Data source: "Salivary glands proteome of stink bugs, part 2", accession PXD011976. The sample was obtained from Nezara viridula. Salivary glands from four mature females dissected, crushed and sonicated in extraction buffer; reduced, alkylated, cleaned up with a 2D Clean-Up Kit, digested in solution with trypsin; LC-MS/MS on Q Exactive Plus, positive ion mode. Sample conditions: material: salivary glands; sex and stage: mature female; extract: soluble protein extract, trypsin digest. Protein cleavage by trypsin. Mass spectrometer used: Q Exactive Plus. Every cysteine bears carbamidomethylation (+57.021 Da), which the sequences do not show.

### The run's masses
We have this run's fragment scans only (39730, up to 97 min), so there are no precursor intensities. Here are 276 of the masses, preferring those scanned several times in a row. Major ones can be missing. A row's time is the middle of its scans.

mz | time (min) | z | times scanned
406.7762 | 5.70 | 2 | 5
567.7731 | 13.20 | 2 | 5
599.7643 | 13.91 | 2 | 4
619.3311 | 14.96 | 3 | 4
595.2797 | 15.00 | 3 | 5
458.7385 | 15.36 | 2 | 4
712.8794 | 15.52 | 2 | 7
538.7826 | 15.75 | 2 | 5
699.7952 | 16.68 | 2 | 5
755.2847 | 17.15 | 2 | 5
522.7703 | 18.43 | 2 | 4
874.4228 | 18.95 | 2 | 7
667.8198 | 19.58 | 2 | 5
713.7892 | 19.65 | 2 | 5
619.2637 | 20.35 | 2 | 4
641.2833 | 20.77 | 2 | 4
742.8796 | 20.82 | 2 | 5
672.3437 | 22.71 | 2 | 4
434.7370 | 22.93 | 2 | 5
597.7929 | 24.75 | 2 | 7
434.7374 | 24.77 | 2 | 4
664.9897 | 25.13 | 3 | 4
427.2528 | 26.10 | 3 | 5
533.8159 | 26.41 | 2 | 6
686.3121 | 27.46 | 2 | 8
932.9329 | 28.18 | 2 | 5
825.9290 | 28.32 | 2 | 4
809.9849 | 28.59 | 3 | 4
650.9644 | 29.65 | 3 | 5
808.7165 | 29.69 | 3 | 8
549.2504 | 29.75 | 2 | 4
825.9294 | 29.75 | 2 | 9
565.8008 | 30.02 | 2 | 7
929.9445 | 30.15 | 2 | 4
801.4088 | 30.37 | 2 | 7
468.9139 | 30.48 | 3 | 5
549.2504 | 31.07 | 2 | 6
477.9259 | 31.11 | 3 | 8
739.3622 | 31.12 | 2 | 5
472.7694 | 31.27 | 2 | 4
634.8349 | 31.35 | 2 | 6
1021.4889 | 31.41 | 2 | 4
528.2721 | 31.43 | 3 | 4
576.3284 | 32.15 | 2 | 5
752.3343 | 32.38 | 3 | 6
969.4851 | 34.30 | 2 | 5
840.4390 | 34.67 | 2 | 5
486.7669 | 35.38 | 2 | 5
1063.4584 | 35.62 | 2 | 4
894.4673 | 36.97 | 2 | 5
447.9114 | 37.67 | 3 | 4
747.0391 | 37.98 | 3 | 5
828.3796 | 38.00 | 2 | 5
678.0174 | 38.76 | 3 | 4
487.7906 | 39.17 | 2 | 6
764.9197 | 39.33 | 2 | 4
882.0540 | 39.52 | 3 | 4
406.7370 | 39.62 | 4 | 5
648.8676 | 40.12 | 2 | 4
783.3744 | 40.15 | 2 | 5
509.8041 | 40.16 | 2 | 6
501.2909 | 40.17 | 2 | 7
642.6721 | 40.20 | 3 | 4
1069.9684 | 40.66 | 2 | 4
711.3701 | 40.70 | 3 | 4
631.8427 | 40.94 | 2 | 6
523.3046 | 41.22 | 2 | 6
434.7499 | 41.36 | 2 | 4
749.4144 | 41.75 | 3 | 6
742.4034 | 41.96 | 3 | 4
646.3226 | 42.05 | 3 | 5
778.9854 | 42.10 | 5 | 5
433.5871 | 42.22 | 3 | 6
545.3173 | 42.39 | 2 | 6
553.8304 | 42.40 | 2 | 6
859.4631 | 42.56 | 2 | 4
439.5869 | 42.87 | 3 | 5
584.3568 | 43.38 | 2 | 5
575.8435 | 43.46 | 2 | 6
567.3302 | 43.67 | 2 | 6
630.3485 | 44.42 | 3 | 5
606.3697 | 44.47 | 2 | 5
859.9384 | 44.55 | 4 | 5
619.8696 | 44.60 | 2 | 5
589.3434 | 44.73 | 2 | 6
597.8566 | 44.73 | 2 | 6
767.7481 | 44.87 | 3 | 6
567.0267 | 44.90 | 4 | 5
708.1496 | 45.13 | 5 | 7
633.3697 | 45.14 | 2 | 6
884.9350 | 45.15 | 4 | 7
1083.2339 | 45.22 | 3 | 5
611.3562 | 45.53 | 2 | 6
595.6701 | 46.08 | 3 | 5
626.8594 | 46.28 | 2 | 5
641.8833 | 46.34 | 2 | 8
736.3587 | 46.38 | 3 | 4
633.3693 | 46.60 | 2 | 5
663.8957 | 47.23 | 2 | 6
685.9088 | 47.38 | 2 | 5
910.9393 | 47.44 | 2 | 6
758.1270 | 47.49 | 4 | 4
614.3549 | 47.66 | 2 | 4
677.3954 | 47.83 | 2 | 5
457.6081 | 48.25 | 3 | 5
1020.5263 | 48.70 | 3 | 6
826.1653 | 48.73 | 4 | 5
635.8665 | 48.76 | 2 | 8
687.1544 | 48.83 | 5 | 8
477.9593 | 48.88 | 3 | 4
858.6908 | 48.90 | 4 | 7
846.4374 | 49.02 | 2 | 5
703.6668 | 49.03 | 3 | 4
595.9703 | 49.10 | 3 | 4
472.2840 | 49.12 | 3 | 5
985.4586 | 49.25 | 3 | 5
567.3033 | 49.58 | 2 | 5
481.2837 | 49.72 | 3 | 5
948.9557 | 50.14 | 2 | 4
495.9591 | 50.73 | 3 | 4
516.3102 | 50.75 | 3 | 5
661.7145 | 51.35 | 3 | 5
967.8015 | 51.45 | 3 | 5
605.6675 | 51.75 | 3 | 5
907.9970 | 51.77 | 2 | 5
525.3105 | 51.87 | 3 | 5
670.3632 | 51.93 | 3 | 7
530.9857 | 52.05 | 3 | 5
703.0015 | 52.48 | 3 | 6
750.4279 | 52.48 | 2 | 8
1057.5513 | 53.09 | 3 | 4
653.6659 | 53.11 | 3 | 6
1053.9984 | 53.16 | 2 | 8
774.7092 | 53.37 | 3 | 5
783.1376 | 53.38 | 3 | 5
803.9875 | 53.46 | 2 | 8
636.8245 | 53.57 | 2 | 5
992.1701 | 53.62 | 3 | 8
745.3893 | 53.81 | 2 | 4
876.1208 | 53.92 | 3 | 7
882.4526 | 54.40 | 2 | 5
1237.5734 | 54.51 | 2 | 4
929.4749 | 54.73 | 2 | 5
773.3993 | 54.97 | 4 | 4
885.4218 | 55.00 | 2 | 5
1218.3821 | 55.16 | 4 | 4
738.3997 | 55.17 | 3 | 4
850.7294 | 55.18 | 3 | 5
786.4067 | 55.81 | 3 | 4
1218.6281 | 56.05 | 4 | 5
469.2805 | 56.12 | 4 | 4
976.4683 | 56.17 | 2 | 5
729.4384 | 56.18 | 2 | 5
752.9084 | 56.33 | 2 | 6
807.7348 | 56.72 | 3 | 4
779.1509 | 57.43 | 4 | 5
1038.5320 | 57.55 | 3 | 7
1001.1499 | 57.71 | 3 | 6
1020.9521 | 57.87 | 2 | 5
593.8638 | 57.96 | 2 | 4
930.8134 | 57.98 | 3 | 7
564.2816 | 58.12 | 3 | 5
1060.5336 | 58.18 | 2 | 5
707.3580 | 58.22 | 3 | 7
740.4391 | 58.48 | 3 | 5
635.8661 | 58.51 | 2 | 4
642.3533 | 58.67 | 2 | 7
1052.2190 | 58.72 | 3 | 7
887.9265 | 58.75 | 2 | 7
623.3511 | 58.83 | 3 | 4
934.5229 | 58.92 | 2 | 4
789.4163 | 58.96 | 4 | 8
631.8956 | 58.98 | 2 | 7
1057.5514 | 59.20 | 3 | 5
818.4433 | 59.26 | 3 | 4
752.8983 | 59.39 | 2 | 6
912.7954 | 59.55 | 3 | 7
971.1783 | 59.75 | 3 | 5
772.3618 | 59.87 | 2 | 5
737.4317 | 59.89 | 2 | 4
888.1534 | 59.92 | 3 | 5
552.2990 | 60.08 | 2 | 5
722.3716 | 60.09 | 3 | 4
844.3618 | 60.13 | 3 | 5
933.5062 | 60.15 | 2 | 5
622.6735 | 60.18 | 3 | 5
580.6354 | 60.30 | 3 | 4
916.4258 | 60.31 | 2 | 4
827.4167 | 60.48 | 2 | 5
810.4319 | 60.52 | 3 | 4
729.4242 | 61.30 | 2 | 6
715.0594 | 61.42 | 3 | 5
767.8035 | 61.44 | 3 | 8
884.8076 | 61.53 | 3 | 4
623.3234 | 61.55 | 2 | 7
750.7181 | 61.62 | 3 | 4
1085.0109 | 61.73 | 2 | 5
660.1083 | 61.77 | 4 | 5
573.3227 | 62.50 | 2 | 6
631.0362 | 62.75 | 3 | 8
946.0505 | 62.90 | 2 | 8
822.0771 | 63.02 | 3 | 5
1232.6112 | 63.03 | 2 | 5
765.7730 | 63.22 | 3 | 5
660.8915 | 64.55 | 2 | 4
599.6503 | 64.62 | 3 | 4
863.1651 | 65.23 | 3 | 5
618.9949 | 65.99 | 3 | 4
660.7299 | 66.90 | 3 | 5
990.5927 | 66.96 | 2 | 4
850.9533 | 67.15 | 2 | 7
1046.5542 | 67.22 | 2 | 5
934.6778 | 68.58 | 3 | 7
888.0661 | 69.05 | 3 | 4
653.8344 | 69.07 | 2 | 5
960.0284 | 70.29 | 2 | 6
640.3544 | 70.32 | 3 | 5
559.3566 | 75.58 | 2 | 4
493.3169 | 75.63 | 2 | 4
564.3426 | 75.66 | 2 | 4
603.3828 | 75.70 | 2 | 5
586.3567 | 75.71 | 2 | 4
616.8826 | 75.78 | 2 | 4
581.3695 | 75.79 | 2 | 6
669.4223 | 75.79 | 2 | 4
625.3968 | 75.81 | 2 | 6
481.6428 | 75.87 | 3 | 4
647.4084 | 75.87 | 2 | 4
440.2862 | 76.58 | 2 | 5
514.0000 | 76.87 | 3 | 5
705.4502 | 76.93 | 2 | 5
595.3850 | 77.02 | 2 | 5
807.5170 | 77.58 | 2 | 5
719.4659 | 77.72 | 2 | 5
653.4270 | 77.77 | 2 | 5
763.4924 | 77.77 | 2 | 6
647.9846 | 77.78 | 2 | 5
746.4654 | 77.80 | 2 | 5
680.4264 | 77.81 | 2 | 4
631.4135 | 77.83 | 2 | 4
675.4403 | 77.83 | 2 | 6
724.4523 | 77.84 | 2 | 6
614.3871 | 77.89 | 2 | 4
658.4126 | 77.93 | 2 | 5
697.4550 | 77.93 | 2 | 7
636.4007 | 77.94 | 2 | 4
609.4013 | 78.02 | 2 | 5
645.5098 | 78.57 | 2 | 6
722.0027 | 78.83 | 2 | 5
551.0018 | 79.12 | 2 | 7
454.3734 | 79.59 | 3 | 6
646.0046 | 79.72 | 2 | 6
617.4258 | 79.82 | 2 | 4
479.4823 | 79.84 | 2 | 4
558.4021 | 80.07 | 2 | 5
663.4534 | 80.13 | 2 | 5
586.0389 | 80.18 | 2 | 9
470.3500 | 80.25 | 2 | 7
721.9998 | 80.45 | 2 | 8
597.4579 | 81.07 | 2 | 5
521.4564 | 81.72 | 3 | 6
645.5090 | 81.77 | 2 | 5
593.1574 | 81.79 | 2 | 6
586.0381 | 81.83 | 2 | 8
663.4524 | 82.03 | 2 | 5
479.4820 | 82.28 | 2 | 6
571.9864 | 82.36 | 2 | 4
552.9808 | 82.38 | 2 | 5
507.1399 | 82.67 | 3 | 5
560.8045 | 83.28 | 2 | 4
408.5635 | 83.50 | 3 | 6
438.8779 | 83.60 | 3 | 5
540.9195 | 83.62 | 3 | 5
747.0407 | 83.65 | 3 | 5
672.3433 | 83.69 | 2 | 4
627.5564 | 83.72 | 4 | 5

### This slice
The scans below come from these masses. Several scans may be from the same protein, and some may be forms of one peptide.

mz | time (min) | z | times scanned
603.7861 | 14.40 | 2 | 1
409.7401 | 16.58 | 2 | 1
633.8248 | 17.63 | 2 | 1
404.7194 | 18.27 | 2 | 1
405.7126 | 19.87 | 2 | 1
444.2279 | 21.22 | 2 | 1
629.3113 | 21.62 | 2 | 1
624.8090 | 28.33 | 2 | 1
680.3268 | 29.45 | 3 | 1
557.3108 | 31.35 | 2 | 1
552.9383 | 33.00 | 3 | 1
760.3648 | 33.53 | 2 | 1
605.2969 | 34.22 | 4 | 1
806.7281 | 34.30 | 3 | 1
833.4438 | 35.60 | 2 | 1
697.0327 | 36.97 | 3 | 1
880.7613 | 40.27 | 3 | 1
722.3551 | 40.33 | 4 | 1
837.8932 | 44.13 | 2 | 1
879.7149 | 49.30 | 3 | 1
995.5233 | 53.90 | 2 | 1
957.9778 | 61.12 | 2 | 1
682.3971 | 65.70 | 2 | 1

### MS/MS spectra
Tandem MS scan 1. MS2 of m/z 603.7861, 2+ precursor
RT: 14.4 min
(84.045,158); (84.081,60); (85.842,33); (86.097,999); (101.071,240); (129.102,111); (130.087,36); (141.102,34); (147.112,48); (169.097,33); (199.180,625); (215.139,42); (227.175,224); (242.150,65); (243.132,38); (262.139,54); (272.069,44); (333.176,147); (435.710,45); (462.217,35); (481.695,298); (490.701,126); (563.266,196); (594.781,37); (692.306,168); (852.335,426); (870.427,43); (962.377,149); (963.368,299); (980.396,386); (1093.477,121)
Fragment annotation:
  86.097 imm(L/I)
  199.180 a2
  852.335 y7
  980.396 y8
  963.368 y8-NH3
  481.695 y8-H2O²⁺
  101.071 imm(Q)
  227.175 b2
  563.266 y5
  692.306 y6
  84.045 imm(E-H2O)
  962.377 y8-H2O
  333.176 y3
  490.701 y8²⁺
  1093.477 y9
  129.102 y1-H2O
  242.150 int(LQ)
  84.081 imm(K-NH3)
  262.139 y2
  147.112 y1
  594.781 p-H2O²⁺
  130.087 y1-NH3
  462.217 y4
Sequence: ILQCETEADK (very strong)
Source protein: UBX domain-containing protein (NEZAVI_LOCUS14174, A0A9P0HQV9)

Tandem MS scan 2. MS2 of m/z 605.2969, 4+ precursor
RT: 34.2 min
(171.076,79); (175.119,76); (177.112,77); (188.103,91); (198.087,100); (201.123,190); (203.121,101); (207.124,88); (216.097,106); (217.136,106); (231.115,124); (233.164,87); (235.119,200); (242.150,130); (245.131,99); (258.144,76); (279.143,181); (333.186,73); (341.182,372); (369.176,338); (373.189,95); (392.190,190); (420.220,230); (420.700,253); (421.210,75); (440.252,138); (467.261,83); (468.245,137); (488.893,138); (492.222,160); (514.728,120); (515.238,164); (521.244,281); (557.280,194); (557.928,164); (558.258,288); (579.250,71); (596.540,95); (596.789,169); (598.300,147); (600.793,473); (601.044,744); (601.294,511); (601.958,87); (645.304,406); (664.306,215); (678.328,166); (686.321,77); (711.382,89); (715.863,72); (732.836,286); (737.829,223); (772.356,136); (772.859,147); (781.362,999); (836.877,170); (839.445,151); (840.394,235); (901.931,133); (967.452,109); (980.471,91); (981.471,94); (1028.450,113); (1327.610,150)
Fragment annotation:
  781.362 y15²⁺
  601.044 p-NH3⁴⁺
  601.294 p-NH3⁴⁺ iso1
  600.793 p-H2O⁴⁺
  645.304 y18³⁺
  369.176 b4-NH3
  732.836 y14²⁺
  521.244 y15³⁺
  420.700 y8²⁺
  840.394 y8
  420.220 y4
  664.306 y13²⁺
  235.119 int(PH)
  557.280 y5
  392.190 y7²⁺
  279.143 y5²⁺
  836.877 y16-NH3²⁺
  678.328 y19³⁺
  839.445 b8-H2O
  1327.610 y13
  598.300 b6-H2O
  772.859 y15-H2O²⁺ iso1
  488.893 y14³⁺
  468.245 b5-NH3
  772.356 y15-H2O²⁺
  901.931 y17²⁺
  242.150 int(LQ)
  231.115 int(VM)
  514.728 y10²⁺
  1028.450 y10
  967.452 y18²⁺
  217.136 int(ML-CO)
  216.097 b2
  203.121 int(VM-CO)
  198.087 b2-H2O
  245.131 int(ML)
  373.189 int(MLQ)
  188.103 a2
  711.382 b7-H2O
  207.124 int(PH-CO)
  467.261 b5-H2O
  686.321 y6
  175.119 y1
  258.144 int(SGL)
  333.186 y3
  715.863 b14-NH3²⁺
  579.250 y11²⁺
Sequence: QSGLVMLQPHGLEGMGPEHSSAR (very strong)
Source protein: 2-oxoglutarate dehydrogenase complex component E1 (NEZAVI_LOCUS188, A0A9P0DYT7)

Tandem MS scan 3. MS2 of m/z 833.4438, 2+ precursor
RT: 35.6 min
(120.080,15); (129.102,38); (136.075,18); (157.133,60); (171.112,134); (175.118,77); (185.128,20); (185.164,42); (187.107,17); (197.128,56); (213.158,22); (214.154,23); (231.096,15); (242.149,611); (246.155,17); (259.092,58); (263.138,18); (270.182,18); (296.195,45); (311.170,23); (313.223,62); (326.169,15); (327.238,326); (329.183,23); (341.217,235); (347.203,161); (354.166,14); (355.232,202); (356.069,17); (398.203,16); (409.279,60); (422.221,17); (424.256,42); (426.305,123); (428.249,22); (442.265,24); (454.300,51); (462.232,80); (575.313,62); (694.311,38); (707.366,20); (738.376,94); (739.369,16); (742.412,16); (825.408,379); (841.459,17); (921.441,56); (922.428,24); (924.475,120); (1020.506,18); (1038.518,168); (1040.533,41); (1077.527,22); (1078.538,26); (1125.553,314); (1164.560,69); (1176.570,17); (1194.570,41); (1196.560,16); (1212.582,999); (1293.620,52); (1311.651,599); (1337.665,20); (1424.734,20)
Fragment annotation:
  1212.582 y11
  242.149 b3
  1311.651 y12
  825.408 y7
  327.238 a4
  1125.553 y10
  341.217 int(GAIV)
  355.232 b4
  1038.518 y9
  347.203 y3
  171.112 b2
  426.305 a5
  924.475 y8
  738.376 y6
  462.232 y4
  175.118 y1
  575.313 y5
  157.133 int(AI-CO)
  454.300 b5
  185.164 int(IV-CO)
  1194.570 y11-H2O
  214.154 a3
  213.158 int(IV)
  185.128 int(AI)
  1424.734 y13
  136.075 imm(Y)
  1020.506 y9-H2O
  246.155 y2
  187.107 int(VS)
  742.412 b8
Sequence: LGAIVSSNVSYLDTAR (very strong)
Source protein: UBX domain-containing protein (NEZAVI_LOCUS14174, A0A9P0HQV9)

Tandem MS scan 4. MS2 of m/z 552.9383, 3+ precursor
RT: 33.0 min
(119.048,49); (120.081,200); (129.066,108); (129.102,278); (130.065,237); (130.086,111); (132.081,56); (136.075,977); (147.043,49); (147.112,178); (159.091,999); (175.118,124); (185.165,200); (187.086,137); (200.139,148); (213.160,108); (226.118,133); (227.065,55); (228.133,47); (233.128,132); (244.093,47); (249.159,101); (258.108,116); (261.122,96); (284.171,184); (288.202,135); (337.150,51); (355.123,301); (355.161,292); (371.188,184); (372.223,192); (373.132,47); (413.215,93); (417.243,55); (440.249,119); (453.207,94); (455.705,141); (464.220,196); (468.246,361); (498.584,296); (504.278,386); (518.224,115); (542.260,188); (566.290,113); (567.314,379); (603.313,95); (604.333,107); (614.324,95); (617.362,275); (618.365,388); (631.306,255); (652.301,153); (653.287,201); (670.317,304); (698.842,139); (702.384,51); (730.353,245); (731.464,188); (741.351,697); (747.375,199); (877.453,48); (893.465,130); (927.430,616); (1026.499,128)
Fragment annotation:
  159.091 imm(W)
  136.075 imm(Y)
  741.351 y6
  927.430 y7
  567.314 int(PGAELV)
  468.246 int(PGAEL)
  670.317 y5
  498.584 y13³⁺
  355.161 int(PGAE)
  129.102 y1-H2O
  631.306 b6
  653.287 y5-NH3
  185.165 int(LV-CO)
  747.375 y13²⁺
  464.220 y7²⁺
  542.260 y4
  284.171 y2
  147.112 y1
  652.301 y5-H2O
  455.705 y7-NH3²⁺
  698.842 y12²⁺
  226.118 int(PGA)
  233.128 a2
  1026.499 y8
  258.108 int(QE)
  518.224 b5
  130.086 y1-NH3
  129.066 int(GA)
  213.160 int(LV)
  261.122 b2
  603.313 a6
  413.215 y3
Sequence: YPGAELVWAQEEHK (very strong)
Source protein: 2-oxoglutarate dehydrogenase complex component E1 (NEZAVI_LOCUS188, A0A9P0DYT7)
Likely also present: EDQLLSELR [z=2] - y1 175.118, y2 288.202, b3 373.132, y3 417.243, y4 504.278, y5 617.362

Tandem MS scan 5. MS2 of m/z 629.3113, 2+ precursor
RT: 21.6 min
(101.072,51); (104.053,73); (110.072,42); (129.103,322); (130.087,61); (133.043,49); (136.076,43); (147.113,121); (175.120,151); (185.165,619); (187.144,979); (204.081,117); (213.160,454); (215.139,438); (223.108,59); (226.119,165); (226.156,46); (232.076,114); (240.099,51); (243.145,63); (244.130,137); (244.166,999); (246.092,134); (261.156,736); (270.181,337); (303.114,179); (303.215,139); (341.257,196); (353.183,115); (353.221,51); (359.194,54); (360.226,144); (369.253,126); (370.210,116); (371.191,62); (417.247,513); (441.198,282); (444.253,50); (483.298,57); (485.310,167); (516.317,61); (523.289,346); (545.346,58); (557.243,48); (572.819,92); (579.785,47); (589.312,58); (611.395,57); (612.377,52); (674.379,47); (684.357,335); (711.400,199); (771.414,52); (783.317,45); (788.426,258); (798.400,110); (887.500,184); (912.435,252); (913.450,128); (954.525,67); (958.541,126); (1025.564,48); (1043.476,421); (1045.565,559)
Fragment annotation:
  244.166 y2
  187.144 a2
  215.139 b2
  1043.476 y9
  684.357 y6
  129.103 y1-H2O
  441.198 int(PEVD)
  912.435 y8
  147.113 y1
  798.400 y7
  104.053 imm(M)
  130.087 y1-NH3
  359.194 y3
  557.243 b5-NH3
  226.156 y2-H2O
Sequence: TLMNNPEVDPK (very strong)
Source protein: 5-demethoxyubiquinone hydroxylase, mitochondrial (coq7, A0A9P0EBV5)

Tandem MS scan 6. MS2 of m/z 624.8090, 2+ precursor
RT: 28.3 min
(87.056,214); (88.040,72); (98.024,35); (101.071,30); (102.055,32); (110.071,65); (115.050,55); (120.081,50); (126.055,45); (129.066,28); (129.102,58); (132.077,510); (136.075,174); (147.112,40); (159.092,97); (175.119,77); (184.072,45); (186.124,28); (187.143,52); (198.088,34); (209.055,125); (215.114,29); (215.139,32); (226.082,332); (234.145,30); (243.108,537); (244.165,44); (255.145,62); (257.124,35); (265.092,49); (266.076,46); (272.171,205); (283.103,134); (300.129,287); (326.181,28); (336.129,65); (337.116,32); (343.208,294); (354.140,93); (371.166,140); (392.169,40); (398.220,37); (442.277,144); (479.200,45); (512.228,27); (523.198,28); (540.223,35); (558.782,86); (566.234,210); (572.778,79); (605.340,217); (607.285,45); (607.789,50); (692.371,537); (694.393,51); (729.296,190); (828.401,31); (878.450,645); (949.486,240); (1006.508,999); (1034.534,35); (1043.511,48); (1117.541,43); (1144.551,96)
Fragment annotation:
  1006.508 y9
  878.450 y7
  243.108 b2
  692.371 y6
  226.082 b2-NH3
  343.208 y3
  300.129 b3
  949.486 y8
  605.340 y5
  87.056 a1
  272.171 y2
  136.075 imm(Y)
  442.277 y4
  371.166 b4
  283.103 b3-NH3
  159.092 imm(W)
  354.140 b4-NH3
  558.782 y10-H2O²⁺
  175.119 y1
  255.145 y2-NH3
  1117.541 y10-NH3
  540.223 b5-NH3
  257.124 int(QGA)
  101.071 imm(Q)
  215.114 a2
  326.181 y3-NH3
  129.066 int(GA)
Sequence: NQGAWSYVAPR (very strong)
Source protein: 2-oxoglutarate dehydrogenase complex component E1 (NEZAVI_LOCUS188, A0A9P0DYT7)

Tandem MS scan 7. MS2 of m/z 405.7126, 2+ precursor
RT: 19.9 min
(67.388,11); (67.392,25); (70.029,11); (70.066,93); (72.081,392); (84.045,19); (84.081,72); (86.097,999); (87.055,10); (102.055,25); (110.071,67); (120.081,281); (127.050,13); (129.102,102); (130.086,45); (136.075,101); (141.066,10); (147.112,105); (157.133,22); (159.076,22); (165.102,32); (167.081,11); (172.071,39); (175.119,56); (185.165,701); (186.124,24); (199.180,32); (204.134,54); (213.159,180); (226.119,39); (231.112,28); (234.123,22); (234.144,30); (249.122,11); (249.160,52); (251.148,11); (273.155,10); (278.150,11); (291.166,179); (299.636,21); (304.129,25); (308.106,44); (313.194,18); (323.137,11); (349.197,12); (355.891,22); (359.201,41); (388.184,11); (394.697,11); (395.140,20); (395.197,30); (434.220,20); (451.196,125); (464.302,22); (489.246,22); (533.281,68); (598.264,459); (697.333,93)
Fragment annotation:
  86.097 imm(L/I)
  185.165 a2
  598.264 y5
  72.081 imm(V)
  120.081 imm(F)
  213.159 b2
  291.166 y3
  451.196 y4
  147.112 y1
  129.102 y1-H2O
  697.333 y6
  84.081 imm(K-NH3)
  204.134 y2
  130.086 y1-NH3
  308.106 int(FC)
  186.124 y2-H2O
  299.636 y5²⁺
  395.140 int(FCS)
  273.155 y3-H2O
Sequence: LVFCSGK (very strong)
Source protein: 2-oxoglutarate dehydrogenase complex component E1 (NEZAVI_LOCUS188, A0A9P0DYT7)

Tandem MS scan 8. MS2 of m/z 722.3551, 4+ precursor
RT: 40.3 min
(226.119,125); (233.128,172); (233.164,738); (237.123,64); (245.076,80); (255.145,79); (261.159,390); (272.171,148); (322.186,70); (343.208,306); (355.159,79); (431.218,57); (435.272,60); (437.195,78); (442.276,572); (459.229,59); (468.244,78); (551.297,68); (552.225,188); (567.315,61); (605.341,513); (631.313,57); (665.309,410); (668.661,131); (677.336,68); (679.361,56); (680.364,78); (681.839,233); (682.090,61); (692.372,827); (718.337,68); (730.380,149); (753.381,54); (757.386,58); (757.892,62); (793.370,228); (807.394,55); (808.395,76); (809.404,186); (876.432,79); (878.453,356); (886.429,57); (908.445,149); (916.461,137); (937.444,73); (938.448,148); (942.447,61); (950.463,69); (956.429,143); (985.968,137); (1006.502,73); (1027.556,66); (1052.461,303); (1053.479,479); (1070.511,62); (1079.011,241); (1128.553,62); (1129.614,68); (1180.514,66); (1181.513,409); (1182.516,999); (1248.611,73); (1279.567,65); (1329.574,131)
Compared with scan 4, this peptide measures about 1229.60 Da heavier. The peaks in common include that scan's b6. Moved by the same mass, divided by the ion's charge: scan 4's y7²⁺ to 1079.011 (y18²⁺ here), y13³⁺ to 908.445 (y24³⁺ here).
Fragment annotation:
  692.372 y6
  442.276 y4
  605.341 y5
  878.453 y7
  343.208 y3
  1079.011 y18²⁺
  233.128 a2
  730.380 b7
  908.445 y24³⁺
  272.171 y2
  985.968 y17²⁺
  916.461 b8
  226.119 int(PGA)
  255.145 y2-NH3
  355.159 int(PGAE)
  468.244 int(PGAEL)
  1248.611 y11
  1006.502 y9
  950.463 y16²⁺
  757.892 y13²⁺ iso1
  1128.553 y19²⁺
  1070.511 y18-NH3²⁺
  567.315 int(PGAELV)
  757.386 y13²⁺
  886.429 y15²⁺
  431.218 y7-NH3²⁺
  631.313 b6
Sequence: YPGAELVWAQEEHKNQGAWSYVAPR (very strong)
Source protein: 2-oxoglutarate dehydrogenase complex component E1 (NEZAVI_LOCUS188, A0A9P0DYT7)
Likely also present: TYDESIDEEEYQLDMMR [z=3] - y4 552.225, y5 665.309, y6 793.370, y7 956.429

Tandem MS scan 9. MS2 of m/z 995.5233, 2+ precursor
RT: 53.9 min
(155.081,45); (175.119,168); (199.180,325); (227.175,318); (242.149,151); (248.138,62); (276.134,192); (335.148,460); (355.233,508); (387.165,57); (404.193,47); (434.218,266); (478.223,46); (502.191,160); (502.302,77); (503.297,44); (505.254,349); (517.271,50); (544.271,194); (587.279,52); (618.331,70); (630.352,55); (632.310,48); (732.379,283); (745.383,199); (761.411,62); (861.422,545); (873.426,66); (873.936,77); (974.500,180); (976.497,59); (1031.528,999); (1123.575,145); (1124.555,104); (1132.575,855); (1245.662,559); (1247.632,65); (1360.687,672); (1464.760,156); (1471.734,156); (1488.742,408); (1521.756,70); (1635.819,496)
Fragment annotation:
  1031.528 y9
  1132.575 y10
  1360.687 y12
  1245.662 y11
  861.422 y7
  355.233 b3
  1635.819 y14
  335.148 y2
  1488.742 y13
  505.254 y4
  199.180 a2
  227.175 b2
  732.379 y6
  434.218 y3
  745.383 b6
  276.134 int(QF)
  974.500 y8
  175.119 y1
  1471.734 y13-NH3
  242.149 int(LQ)
  502.302 b4
  873.936 y15-NH3²⁺
  618.331 y5
  873.426 y15-H2O²⁺
  248.138 int(QF-CO)
  630.352 b5
  404.193 int(QFQ)
Sequence: ILQFQDLTGIENLAVCR (very strong)
Source protein: UBX domain-containing protein (NEZAVI_LOCUS14174, A0A9P0HQV9)

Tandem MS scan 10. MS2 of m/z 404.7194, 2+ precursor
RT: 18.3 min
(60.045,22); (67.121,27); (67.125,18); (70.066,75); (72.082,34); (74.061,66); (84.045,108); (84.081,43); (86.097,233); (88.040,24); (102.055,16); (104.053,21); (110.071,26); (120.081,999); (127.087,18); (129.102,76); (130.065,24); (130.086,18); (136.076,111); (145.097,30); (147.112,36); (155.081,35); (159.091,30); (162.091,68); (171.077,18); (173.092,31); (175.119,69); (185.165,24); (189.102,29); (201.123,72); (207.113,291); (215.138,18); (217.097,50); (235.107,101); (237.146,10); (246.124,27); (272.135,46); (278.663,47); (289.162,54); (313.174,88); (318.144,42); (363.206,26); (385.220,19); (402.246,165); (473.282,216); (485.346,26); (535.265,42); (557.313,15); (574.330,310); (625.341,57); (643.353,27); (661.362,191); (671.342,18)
Fragment annotation:
  120.081 imm(F)
  574.330 y5
  207.113 a2
  86.097 imm(L/I)
  473.282 y4
  661.362 y6
  402.246 y3
  235.107 b2
  175.119 y1
  74.061 imm(T)
  289.162 y2
  217.097 b2-H2O
  278.663 y5-H2O²⁺
  272.135 y2-NH3
  318.144 b3-H2O
  155.081 int(TA-H2O)
  173.092 int(TA)
  145.097 int(TA-CO)
  643.353 y6-H2O
  60.045 imm(S)
  385.220 y3-NH3
  237.146 y4²⁺
Sequence: FSTALNR (very strong)
Source protein: 2-oxoglutarate dehydrogenase complex component E1 (NEZAVI_LOCUS188, A0A9P0DYT7)

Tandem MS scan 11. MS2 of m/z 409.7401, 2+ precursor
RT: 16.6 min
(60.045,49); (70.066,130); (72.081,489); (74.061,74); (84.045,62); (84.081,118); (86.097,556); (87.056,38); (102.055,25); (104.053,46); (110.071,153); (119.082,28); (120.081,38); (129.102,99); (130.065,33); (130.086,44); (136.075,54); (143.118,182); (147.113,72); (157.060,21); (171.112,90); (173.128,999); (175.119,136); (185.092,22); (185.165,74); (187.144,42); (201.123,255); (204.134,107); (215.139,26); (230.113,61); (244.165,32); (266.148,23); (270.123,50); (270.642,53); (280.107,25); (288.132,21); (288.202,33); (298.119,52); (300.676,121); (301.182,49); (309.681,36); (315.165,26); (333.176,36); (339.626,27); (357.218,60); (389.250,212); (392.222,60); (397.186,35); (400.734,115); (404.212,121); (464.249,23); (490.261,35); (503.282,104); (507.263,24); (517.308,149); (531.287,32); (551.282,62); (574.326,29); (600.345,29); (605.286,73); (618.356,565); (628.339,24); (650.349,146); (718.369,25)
Fragment annotation:
  173.128 a2
  618.356 y5
  86.097 imm(L/I)
  201.123 b2
  389.250 y3
  517.308 y4
  175.119 y1
  300.676 y5-H2O²⁺
  400.734 p-H2O²⁺
  74.061 imm(T)
  84.045 imm(Q-NH3)
  230.113 int(TQ)
  357.218 y6-H2O²⁺
  60.045 a1
  187.144 int(LT-CO)
  309.681 y5²⁺
  288.202 y2
  600.345 y5-H2O
  215.139 int(LT)
Sequence: SLTQTIR (very strong)
Source protein: UBX domain-containing protein (NEZAVI_LOCUS14174, A0A9P0HQV9)

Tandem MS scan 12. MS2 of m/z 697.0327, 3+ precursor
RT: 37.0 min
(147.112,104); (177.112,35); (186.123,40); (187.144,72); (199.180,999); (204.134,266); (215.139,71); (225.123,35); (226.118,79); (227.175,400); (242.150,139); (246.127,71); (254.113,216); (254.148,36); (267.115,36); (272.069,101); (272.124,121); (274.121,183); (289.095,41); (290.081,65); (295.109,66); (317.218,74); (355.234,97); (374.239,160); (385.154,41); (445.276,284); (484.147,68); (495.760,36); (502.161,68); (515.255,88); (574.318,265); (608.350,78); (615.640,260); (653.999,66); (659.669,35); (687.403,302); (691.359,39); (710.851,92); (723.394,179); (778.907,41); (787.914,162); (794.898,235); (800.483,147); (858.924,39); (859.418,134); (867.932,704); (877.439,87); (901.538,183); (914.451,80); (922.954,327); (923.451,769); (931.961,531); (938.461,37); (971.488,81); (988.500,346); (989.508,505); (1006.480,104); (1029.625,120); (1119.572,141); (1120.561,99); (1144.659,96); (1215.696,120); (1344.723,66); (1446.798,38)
Against scan 1, the neutral mass is about 882.52 Da heavier. Recurring here: scan 1's b2 and y1. Shifted by that mass, divided by the ion's charge: that scan's y2 to 1144.659 (y11 here), y3 to 1215.696 (y12 here), y4 to 1344.723 (y13 here), y8²⁺ to 931.961 (y17²⁺ here).
Fragment annotation:
  199.180 a2
  923.451 y17-NH3²⁺
  867.932 y16²⁺
  931.961 y17²⁺
  227.175 b2
  988.500 y18²⁺
  922.954 y17-H2O²⁺
  687.403 y7
  445.276 y5
  204.134 y2
  574.318 y6
  901.538 y9
  723.394 y14²⁺
  787.914 y15²⁺
  374.239 y4
  800.483 y8
  242.150 int(LQ)
  859.418 y16-NH3²⁺
  1215.696 y12
  1029.625 y10
  147.112 y1
  272.069 int(CE-H2O)
  355.234 b3
  1144.659 y11
  608.350 y12²⁺
  317.218 y3
  187.144 int(TL-CO)
  215.139 int(TL)
  1344.723 y13
  290.081 int(CE)
  289.095 int(QC)
  778.907 y15-H2O²⁺
  186.123 y2-H2O
  691.359 p-NH3³⁺
  858.924 y16-H2O²⁺
Sequence: ILQCETEADKTLLEAGLGK (very strong)
Source protein: UBX domain-containing protein (NEZAVI_LOCUS14174, A0A9P0HQV9)

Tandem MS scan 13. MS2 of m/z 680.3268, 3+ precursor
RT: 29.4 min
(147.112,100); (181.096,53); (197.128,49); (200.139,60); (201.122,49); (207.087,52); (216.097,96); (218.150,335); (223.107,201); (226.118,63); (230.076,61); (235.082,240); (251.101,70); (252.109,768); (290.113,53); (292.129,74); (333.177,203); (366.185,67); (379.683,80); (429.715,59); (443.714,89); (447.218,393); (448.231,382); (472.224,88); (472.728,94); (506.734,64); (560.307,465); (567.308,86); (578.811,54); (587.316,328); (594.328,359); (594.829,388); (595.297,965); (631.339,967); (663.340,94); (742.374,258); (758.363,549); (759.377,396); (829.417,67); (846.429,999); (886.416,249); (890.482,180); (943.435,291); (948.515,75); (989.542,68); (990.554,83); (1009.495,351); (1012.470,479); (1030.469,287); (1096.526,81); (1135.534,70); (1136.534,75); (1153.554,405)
Fragment annotation:
  846.429 y8
  631.339 y6
  595.297 b5
  252.109 b2
  758.363 b6
  1012.470 b9-H2O
  560.307 y5
  1153.554 y11
  447.218 y4
  448.231 b4
  1009.495 y9
  218.150 y2
  943.435 b8
  1030.469 b9
  742.374 y7-NH3
  886.416 b7
  235.082 b2-NH3
  333.177 y3
  223.107 int(SY-CO)
  147.112 y1
  216.097 int(SQ)
  472.728 b8²⁺ iso1
  443.714 b7²⁺
  472.224 b8²⁺
  1096.526 y10
  379.683 b6²⁺
  1136.534 y11-H2O iso1
  292.129 int(YQ)
  251.101 int(SY)
  1135.534 y11-H2O
  506.734 b9-H2O²⁺
  230.076 int(ND)
  200.139 y2-H2O
  197.128 int(PV)
  201.122 y2-NH3
Sequence: NHPVFYQGSYSQALNDAK (very strong)
Source protein: UBX domain-containing protein (NEZAVI_LOCUS14174, A0A9P0HQV9)

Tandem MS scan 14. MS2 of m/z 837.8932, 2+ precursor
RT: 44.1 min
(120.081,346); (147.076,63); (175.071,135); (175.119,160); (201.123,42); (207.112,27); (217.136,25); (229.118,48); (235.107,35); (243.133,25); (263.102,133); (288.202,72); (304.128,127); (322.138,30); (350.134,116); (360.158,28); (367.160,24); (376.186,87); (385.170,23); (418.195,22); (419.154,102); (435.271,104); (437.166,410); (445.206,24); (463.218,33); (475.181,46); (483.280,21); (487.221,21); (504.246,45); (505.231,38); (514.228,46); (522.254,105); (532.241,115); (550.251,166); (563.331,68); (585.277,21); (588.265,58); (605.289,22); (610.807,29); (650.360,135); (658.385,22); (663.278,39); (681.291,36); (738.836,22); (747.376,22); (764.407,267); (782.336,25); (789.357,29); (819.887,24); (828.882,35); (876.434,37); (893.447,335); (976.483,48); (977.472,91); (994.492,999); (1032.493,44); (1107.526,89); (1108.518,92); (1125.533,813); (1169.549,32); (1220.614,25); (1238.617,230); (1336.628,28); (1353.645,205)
Fragment annotation:
  994.492 y8
  1125.533 y9
  437.166 b4
  120.081 imm(F)
  893.447 y7
  764.407 y6
  1238.617 y10
  1353.645 y11
  550.251 b5
  175.119 y1
  175.071 b2
  650.360 y5
  263.102 int(FD)
  304.128 b3-H2O
  350.134 int(SFD)
  532.241 b5-H2O
  522.254 a5
  435.271 y3
  419.154 b4-H2O
  977.472 y8-NH3
  1107.526 y9-H2O
  376.186 int(FDL)
  288.202 y2
  563.331 y4
  147.076 a2
  976.483 y8-H2O
  229.118 int(DL)
  201.123 int(DL-CO)
  663.278 b6-H2O
  681.291 b6
  235.107 int(SF)
  828.882 p-H2O²⁺
  463.218 int(SFDL)
  322.138 b3
  610.807 y10-H2O²⁺
  1336.628 y11-NH3
  360.158 int(DLM)
  207.112 int(SF-CO)
  1220.614 y10-H2O
  782.336 b7
  747.376 y6-NH3
Sequence: SSFDLMTENSQFLR (very strong)
Source protein: 2-oxoglutarate dehydrogenase complex component E1 (NEZAVI_LOCUS188, A0A9P0DYT7)

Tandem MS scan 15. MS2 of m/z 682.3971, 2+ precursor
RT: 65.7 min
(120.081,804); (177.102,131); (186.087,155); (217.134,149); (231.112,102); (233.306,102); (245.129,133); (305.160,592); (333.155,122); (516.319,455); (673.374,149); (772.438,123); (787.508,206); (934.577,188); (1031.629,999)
Fragment annotation:
  1031.629 y9
  120.081 imm(F)
  305.160 a4
  516.319 y9²⁺
  787.508 y7
  934.577 y8
  186.087 b3
  673.374 int(PFLAMI)
  217.134 int(FP-CO)
  245.129 int(FP)
  333.155 b4
Sequence: AGGFPFLAMIVLK (strong)
Source protein: UBX domain-containing protein (NEZAVI_LOCUS14174, A0A9P0HQV9)

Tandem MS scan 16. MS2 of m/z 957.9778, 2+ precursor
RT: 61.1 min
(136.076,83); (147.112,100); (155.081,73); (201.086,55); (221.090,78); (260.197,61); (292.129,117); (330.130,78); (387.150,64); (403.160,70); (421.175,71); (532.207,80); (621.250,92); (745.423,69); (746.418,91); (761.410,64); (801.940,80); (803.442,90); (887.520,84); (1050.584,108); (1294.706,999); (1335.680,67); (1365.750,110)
Fragment annotation:
  1294.706 y11
  292.129 b3
  1365.750 y12
  1050.584 y9
  147.112 y1
  621.250 b6
  887.520 y8
  136.076 imm(Y)
  532.207 b5-H2O
  221.090 b2
  330.130 int(AEE)
  421.175 b4
  403.160 b4-H2O
  387.150 int(GAEE)
  260.197 y2
  201.086 int(AE)
Sequence: YGAEEAPFYEALSNIIK (very strong)
Source protein: 5-demethoxyubiquinone hydroxylase, mitochondrial (coq7, A0A9P0EBV5)

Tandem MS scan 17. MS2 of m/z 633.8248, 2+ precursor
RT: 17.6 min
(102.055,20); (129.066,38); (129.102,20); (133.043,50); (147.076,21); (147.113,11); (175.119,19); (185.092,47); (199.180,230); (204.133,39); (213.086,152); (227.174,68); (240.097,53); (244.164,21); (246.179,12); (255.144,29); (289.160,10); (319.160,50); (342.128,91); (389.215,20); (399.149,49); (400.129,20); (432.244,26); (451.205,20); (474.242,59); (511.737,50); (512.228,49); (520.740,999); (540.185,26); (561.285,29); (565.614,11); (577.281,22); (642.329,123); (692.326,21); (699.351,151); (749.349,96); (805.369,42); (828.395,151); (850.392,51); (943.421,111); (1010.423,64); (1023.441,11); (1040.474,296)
Fragment annotation:
  520.740 y10²⁺
  1040.474 y10
  199.180 a2
  213.086 int(PD)
  828.395 y8
  699.351 y7
  642.329 y6
  943.421 y9
  342.128 int(PDE)
  227.174 b2
  474.242 y4
  511.737 y10-H2O²⁺
  512.228 y10-NH3²⁺
  399.149 int(PDEG)
  185.092 int(PD-CO)
  129.066 int(AG)
  577.281 y11²⁺
  102.055 imm(E)
  175.119 y1
  1023.441 y10-NH3
  289.160 y2
Sequence: IIPDEGPAGQNR (very strong)
Source protein: 2-oxoglutarate dehydrogenase complex component E1 (NEZAVI_LOCUS188, A0A9P0DYT7)

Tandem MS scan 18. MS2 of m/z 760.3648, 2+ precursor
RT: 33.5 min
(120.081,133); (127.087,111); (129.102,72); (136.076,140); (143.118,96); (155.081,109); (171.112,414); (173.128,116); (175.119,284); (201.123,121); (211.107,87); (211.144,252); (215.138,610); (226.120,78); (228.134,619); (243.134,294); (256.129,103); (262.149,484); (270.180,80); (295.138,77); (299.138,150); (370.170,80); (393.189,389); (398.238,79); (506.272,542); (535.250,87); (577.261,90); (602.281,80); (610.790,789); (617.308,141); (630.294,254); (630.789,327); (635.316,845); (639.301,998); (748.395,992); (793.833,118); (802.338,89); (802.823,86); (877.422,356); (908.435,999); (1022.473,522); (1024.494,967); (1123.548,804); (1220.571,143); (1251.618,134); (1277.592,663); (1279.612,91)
Fragment annotation:
  908.435 y7
  639.301 y11²⁺
  748.395 y6
  635.316 y5
  610.790 y10²⁺
  1277.592 y11
  215.138 a2
  506.272 y4
  1022.473 y8
  262.149 y2
  393.189 y3
  630.789 y11-NH3²⁺
  243.134 b2
  175.119 y1
  630.294 y11-H2O²⁺
  1220.571 y10
  617.308 y5-H2O
  127.087 int(GP-CO)
  155.081 int(GP)
  256.129 int(GPT)
  602.281 y10-NH3²⁺
  370.170 int(GPTN)
Sequence: LEGPTNCIELMSR (very strong)
Source protein: UBX domain-containing protein (NEZAVI_LOCUS14174, A0A9P0HQV9)
Likely also present: AVVQVFEGTSGIDAK [z=2] - b2 171.112, b3 270.180, b4 398.238, y9 877.422, y10 1024.494, y12 1251.618

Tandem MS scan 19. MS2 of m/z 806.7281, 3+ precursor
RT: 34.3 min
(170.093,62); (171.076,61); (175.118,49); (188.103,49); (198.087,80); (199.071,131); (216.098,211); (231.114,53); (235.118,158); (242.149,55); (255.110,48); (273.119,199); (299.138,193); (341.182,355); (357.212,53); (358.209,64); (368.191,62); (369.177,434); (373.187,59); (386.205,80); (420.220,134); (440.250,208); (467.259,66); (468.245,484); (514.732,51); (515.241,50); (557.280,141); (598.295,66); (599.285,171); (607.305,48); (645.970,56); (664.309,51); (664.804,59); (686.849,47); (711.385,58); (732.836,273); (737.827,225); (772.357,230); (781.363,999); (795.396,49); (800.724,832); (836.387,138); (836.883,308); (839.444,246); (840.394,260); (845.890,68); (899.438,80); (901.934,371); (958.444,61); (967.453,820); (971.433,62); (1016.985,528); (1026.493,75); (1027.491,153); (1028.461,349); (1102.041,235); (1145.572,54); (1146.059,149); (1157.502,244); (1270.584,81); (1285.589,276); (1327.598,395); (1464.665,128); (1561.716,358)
Same neutral mass as scan 2, at another charge and at about the same time. Shared peaks include scan 2's y10, y10²⁺, y13, y13²⁺, y14²⁺, y15²⁺, y17²⁺ and y18²⁺.
Fragment annotation:
  781.363 y15²⁺
  800.724 p-H2O³⁺
  967.453 y18²⁺
  1016.985 y19²⁺
  468.245 b5-NH3
  369.177 b4-NH3
  1327.598 y13
  901.934 y17²⁺
  1561.716 y15
  1028.461 y10
  836.883 y16-NH3²⁺
  732.836 y14²⁺
  840.394 y8
  839.444 b8-H2O
  1157.502 y11
  1102.041 y21²⁺
  772.357 y15-H2O²⁺
  216.098 b2
  273.119 b3
  599.285 b6-NH3
  235.118 int(PH)
  557.280 y5
  836.387 y16-H2O²⁺
  420.220 y4
  199.071 b2-NH3
  1464.665 y14
  1270.584 y12
  386.205 b4
  198.087 b2-H2O
  467.259 b5-H2O
  358.209 a4
  971.433 y9
  368.191 b4-H2O
  958.444 y18-H2O²⁺
  711.385 b7-H2O
  242.149 int(LQ)
  357.212 int(SGLV)
  231.114 int(VM)
  664.309 y13²⁺
  514.732 y10²⁺
  175.118 y1
  188.103 a2
  255.110 b3-H2O
  686.849 b13-H2O²⁺
Sequence: QSGLVMLQPHGLEGMGPEHSSAR (very strong)
Source protein: 2-oxoglutarate dehydrogenase complex component E1 (NEZAVI_LOCUS188, A0A9P0DYT7)

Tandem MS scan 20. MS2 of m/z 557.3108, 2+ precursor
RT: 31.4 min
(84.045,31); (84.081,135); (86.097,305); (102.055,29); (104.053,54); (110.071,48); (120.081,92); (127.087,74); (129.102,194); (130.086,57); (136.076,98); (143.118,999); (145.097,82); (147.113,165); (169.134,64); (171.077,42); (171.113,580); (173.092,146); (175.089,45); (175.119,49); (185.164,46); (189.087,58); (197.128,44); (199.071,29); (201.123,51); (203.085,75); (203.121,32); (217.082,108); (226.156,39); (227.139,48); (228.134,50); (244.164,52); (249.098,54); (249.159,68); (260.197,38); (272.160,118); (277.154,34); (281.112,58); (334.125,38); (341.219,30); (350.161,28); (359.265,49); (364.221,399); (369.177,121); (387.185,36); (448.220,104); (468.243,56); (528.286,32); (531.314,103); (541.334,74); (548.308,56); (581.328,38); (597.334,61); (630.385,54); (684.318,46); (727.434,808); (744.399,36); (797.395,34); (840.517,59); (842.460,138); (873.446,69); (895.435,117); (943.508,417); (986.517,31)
Fragment annotation:
  143.118 a2
  727.434 y7
  171.113 b2
  943.508 y9
  364.221 y7²⁺
  86.097 imm(L/I)
  129.102 y1-H2O
  147.113 y1
  842.460 y8
  84.081 imm(K-NH3)
  369.177 b4-H2O
  272.160 b3
  217.082 int(TD)
  531.314 y5
  169.134 int(PV-CO)
  189.087 int(TD-CO)
  130.086 y1-NH3
  468.243 int(PVGDV)
  548.308 p-H2O²⁺
  630.385 y6
  244.164 a3
  201.123 int(VT)
  359.265 y3
  197.128 int(PV)
  260.197 y2
  581.328 int(PVGDVL)
  387.185 b4
  199.071 int(TD-H2O)
Sequence: AVTDPVGDVLK (very strong)
Source protein: UBX domain-containing protein (NEZAVI_LOCUS14174, A0A9P0HQV9)

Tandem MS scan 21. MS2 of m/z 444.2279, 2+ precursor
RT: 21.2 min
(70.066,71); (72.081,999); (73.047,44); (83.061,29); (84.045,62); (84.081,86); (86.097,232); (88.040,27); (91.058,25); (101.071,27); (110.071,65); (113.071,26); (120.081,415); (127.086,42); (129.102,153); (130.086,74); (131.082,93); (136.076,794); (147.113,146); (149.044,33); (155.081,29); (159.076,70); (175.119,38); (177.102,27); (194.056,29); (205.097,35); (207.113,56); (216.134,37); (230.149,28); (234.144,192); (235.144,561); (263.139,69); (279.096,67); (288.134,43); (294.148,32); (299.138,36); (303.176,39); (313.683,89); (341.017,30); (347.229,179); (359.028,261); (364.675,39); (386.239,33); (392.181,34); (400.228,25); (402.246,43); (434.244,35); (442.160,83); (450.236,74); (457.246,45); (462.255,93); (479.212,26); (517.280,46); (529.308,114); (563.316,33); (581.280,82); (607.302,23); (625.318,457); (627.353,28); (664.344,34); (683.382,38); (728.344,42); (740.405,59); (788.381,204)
Fragment annotation:
  72.081 imm(V)
  136.076 imm(Y)
  235.144 a2
  625.318 y5
  86.097 imm(L/I)
  788.381 y6
  234.144 y2
  347.229 y3
  129.102 y1-H2O
  147.113 y1
  462.255 y4
  84.081 imm(K-NH3)
  442.160 int(YYD)
  130.086 y1-NH3
  263.139 b2
  279.096 int(YD)
  216.134 y2-H2O
  392.181 int(YDL)
  88.040 imm(D)
  479.212 int(YDLS)
  607.302 y5-H2O
Sequence: VYYDLSK (very strong)
Source protein: 2-oxoglutarate dehydrogenase complex component E1 (NEZAVI_LOCUS188, A0A9P0DYT7)

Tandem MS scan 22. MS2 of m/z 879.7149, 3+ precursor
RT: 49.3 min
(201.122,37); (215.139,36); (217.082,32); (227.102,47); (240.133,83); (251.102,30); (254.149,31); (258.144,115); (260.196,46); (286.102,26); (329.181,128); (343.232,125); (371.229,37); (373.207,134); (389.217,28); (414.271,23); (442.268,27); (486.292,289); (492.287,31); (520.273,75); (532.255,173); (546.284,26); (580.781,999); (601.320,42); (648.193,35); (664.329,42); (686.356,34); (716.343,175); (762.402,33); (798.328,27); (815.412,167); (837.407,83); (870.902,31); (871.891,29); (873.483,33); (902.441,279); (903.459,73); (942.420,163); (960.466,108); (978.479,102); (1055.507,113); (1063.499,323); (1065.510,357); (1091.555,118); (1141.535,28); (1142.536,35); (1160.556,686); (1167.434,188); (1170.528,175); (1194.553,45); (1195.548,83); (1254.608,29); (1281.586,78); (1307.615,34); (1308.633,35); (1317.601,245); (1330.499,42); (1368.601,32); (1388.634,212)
Fragment annotation:
  580.781 y10²⁺
  1160.556 y10
  1063.499 y9
  1167.434 b10
  532.255 y9²⁺
  837.407 y7
  1330.499 b11
  1142.536 y10-H2O
  1307.615 y11
  492.287 y4
  389.217 b3
Sequence: FLQMCADDADYFPPESEEFAVR (strong)
Source protein: 2-oxoglutarate dehydrogenase complex component E1 (NEZAVI_LOCUS188, A0A9P0DYT7)

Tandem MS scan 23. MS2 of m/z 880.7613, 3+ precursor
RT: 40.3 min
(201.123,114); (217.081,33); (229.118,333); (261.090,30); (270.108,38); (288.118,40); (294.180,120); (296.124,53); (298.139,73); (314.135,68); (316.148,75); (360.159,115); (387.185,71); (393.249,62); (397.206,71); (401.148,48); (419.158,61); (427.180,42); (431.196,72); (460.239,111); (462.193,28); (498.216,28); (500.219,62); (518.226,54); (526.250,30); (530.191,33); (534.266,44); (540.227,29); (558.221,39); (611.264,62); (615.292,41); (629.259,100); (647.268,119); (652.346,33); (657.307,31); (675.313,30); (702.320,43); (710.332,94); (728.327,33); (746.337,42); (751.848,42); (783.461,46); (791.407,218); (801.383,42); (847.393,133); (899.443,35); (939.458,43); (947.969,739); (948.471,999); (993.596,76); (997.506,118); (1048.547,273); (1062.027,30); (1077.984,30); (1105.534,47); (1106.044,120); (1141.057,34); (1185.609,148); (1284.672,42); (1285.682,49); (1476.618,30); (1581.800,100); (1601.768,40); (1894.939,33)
Fragment annotation:
  948.471 y17²⁺ iso1
  947.969 y17²⁺
  229.118 b2
  1048.547 y9
  791.407 y14²⁺
  1185.609 y10
  294.180 y2
  1106.044 y20²⁺ iso1
  647.268 b6
  997.506 y18²⁺
  360.159 b3
  201.123 a2
  629.259 b6-H2O
  1581.800 y14
  316.148 int(SEV)
  298.139 int(PEA)
  431.196 b4
  397.206 int(PEAV)
  387.185 int(ASEV)
  314.135 int(PSE)
  500.219 b5-H2O
  393.249 y3
  611.264 int(PSEPEA)
  419.158 int(EMAS)
  518.226 b5
  296.124 int(PSE-H2O)
  1285.682 y11 iso1
  1105.534 y20²⁺
  534.266 int(PEAVH)
  939.458 y17-NH3²⁺
  427.180 int(EPEA)
  1284.672 y11
  746.337 b7
  288.118 int(ASE)
  270.108 int(ASE-H2O)
  899.443 y16²⁺
  1141.057 y21²⁺
  728.327 b7-H2O
  652.346 y5
  217.081 int(SE)
  1894.939 y17
  1062.027 y19²⁺
  261.090 int(EM)
  540.227 int(PSEPE)
Sequence: VEMASEVPSEPEAVHPEAVCVVFK (very strong)
Source protein: UBX domain-containing protein (NEZAVI_LOCUS14174, A0A9P0HQV9)

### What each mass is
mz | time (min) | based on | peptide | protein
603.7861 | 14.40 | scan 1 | ILQCETEADK | UBX domain-containing protein (A0A9P0HQV9)
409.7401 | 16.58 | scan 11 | SLTQTIR | UBX domain-containing protein (A0A9P0HQV9)
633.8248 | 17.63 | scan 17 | IIPDEGPAGQNR | 2-oxoglutarate dehydrogenase complex component E1 (A0A9P0DYT7)
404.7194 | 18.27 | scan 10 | FSTALNR | 2-oxoglutarate dehydrogenase complex component E1 (A0A9P0DYT7)
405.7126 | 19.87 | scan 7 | LVFCSGK | 2-oxoglutarate dehydrogenase complex component E1 (A0A9P0DYT7)
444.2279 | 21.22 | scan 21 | VYYDLSK | 2-oxoglutarate dehydrogenase complex component E1 (A0A9P0DYT7)
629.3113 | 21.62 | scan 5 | TLMNNPEVDPK | coq7
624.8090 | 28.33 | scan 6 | NQGAWSYVAPR | 2-oxoglutarate dehydrogenase complex component E1 (A0A9P0DYT7)
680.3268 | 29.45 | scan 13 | NHPVFYQGSYSQALNDAK | UBX domain-containing protein (A0A9P0HQV9)
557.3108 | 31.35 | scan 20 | AVTDPVGDVLK | UBX domain-containing protein (A0A9P0HQV9)
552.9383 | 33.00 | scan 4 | YPGAELVWAQEEHK | 2-oxoglutarate dehydrogenase complex component E1 (A0A9P0DYT7)
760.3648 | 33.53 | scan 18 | LEGPTNCIELMSR | UBX domain-containing protein (A0A9P0HQV9)
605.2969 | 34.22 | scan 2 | QSGLVMLQPHGLEGMGPEHSSAR | 2-oxoglutarate dehydrogenase complex component E1 (A0A9P0DYT7)
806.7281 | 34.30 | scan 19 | QSGLVMLQPHGLEGMGPEHSSAR | 2-oxoglutarate dehydrogenase complex component E1 (A0A9P0DYT7)
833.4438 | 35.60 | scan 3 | LGAIVSSNVSYLDTAR | UBX domain-containing protein (A0A9P0HQV9)
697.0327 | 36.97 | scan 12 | ILQCETEADKTLLEAGLGK | UBX domain-containing protein (A0A9P0HQV9)
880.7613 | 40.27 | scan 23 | VEMASEVPSEPEAVHPEAVCVVFK | UBX domain-containing protein (A0A9P0HQV9)
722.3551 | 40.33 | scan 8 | YPGAELVWAQEEHKNQGAWSYVAPR | 2-oxoglutarate dehydrogenase complex component E1 (A0A9P0DYT7)
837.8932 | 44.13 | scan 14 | SSFDLMTENSQFLR | 2-oxoglutarate dehydrogenase complex component E1 (A0A9P0DYT7)
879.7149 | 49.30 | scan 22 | FLQMCADDADYFPPESEEFAVR | 2-oxoglutarate dehydrogenase complex component E1 (A0A9P0DYT7)
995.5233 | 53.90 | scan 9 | ILQFQDLTGIENLAVCR | UBX domain-containing protein (A0A9P0HQV9)
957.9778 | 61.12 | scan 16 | YGAEEAPFYEALSNIIK | coq7
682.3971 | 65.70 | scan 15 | AGGFPFLAMIVLK | UBX domain-containing protein (A0A9P0HQV9)

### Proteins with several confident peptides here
- Scans 1, 3, 9, 11, 12, 13, 15, 18, 20 and 23: 10 peptides of UBX domain-containing protein (NEZAVI_LOCUS14174, A0A9P0HQV9). These scans cover residues 14-30, 124-134, 146-163, 223-235, 245-273, 280-286, 340-363 and 407-425 of its 436 residues.
- Scans 2, 4, 6, 7, 8, 10, 14, 17, 19, 21 and 22: 10 peptides of 2-oxoglutarate dehydrogenase complex component E1 (NEZAVI_LOCUS188, A0A9P0DYT7). These scans cover residues 788-810, 814-835, 885-910, 916-929 and 963-994 of its 1035 residues.
- Scans 5 and 16: 2 peptides of 5-demethoxyubiquinone hydroxylase, mitochondrial (coq7, A0A9P0EBV5). These scans cover residues 136-146 and 168-184 of its 197 residues.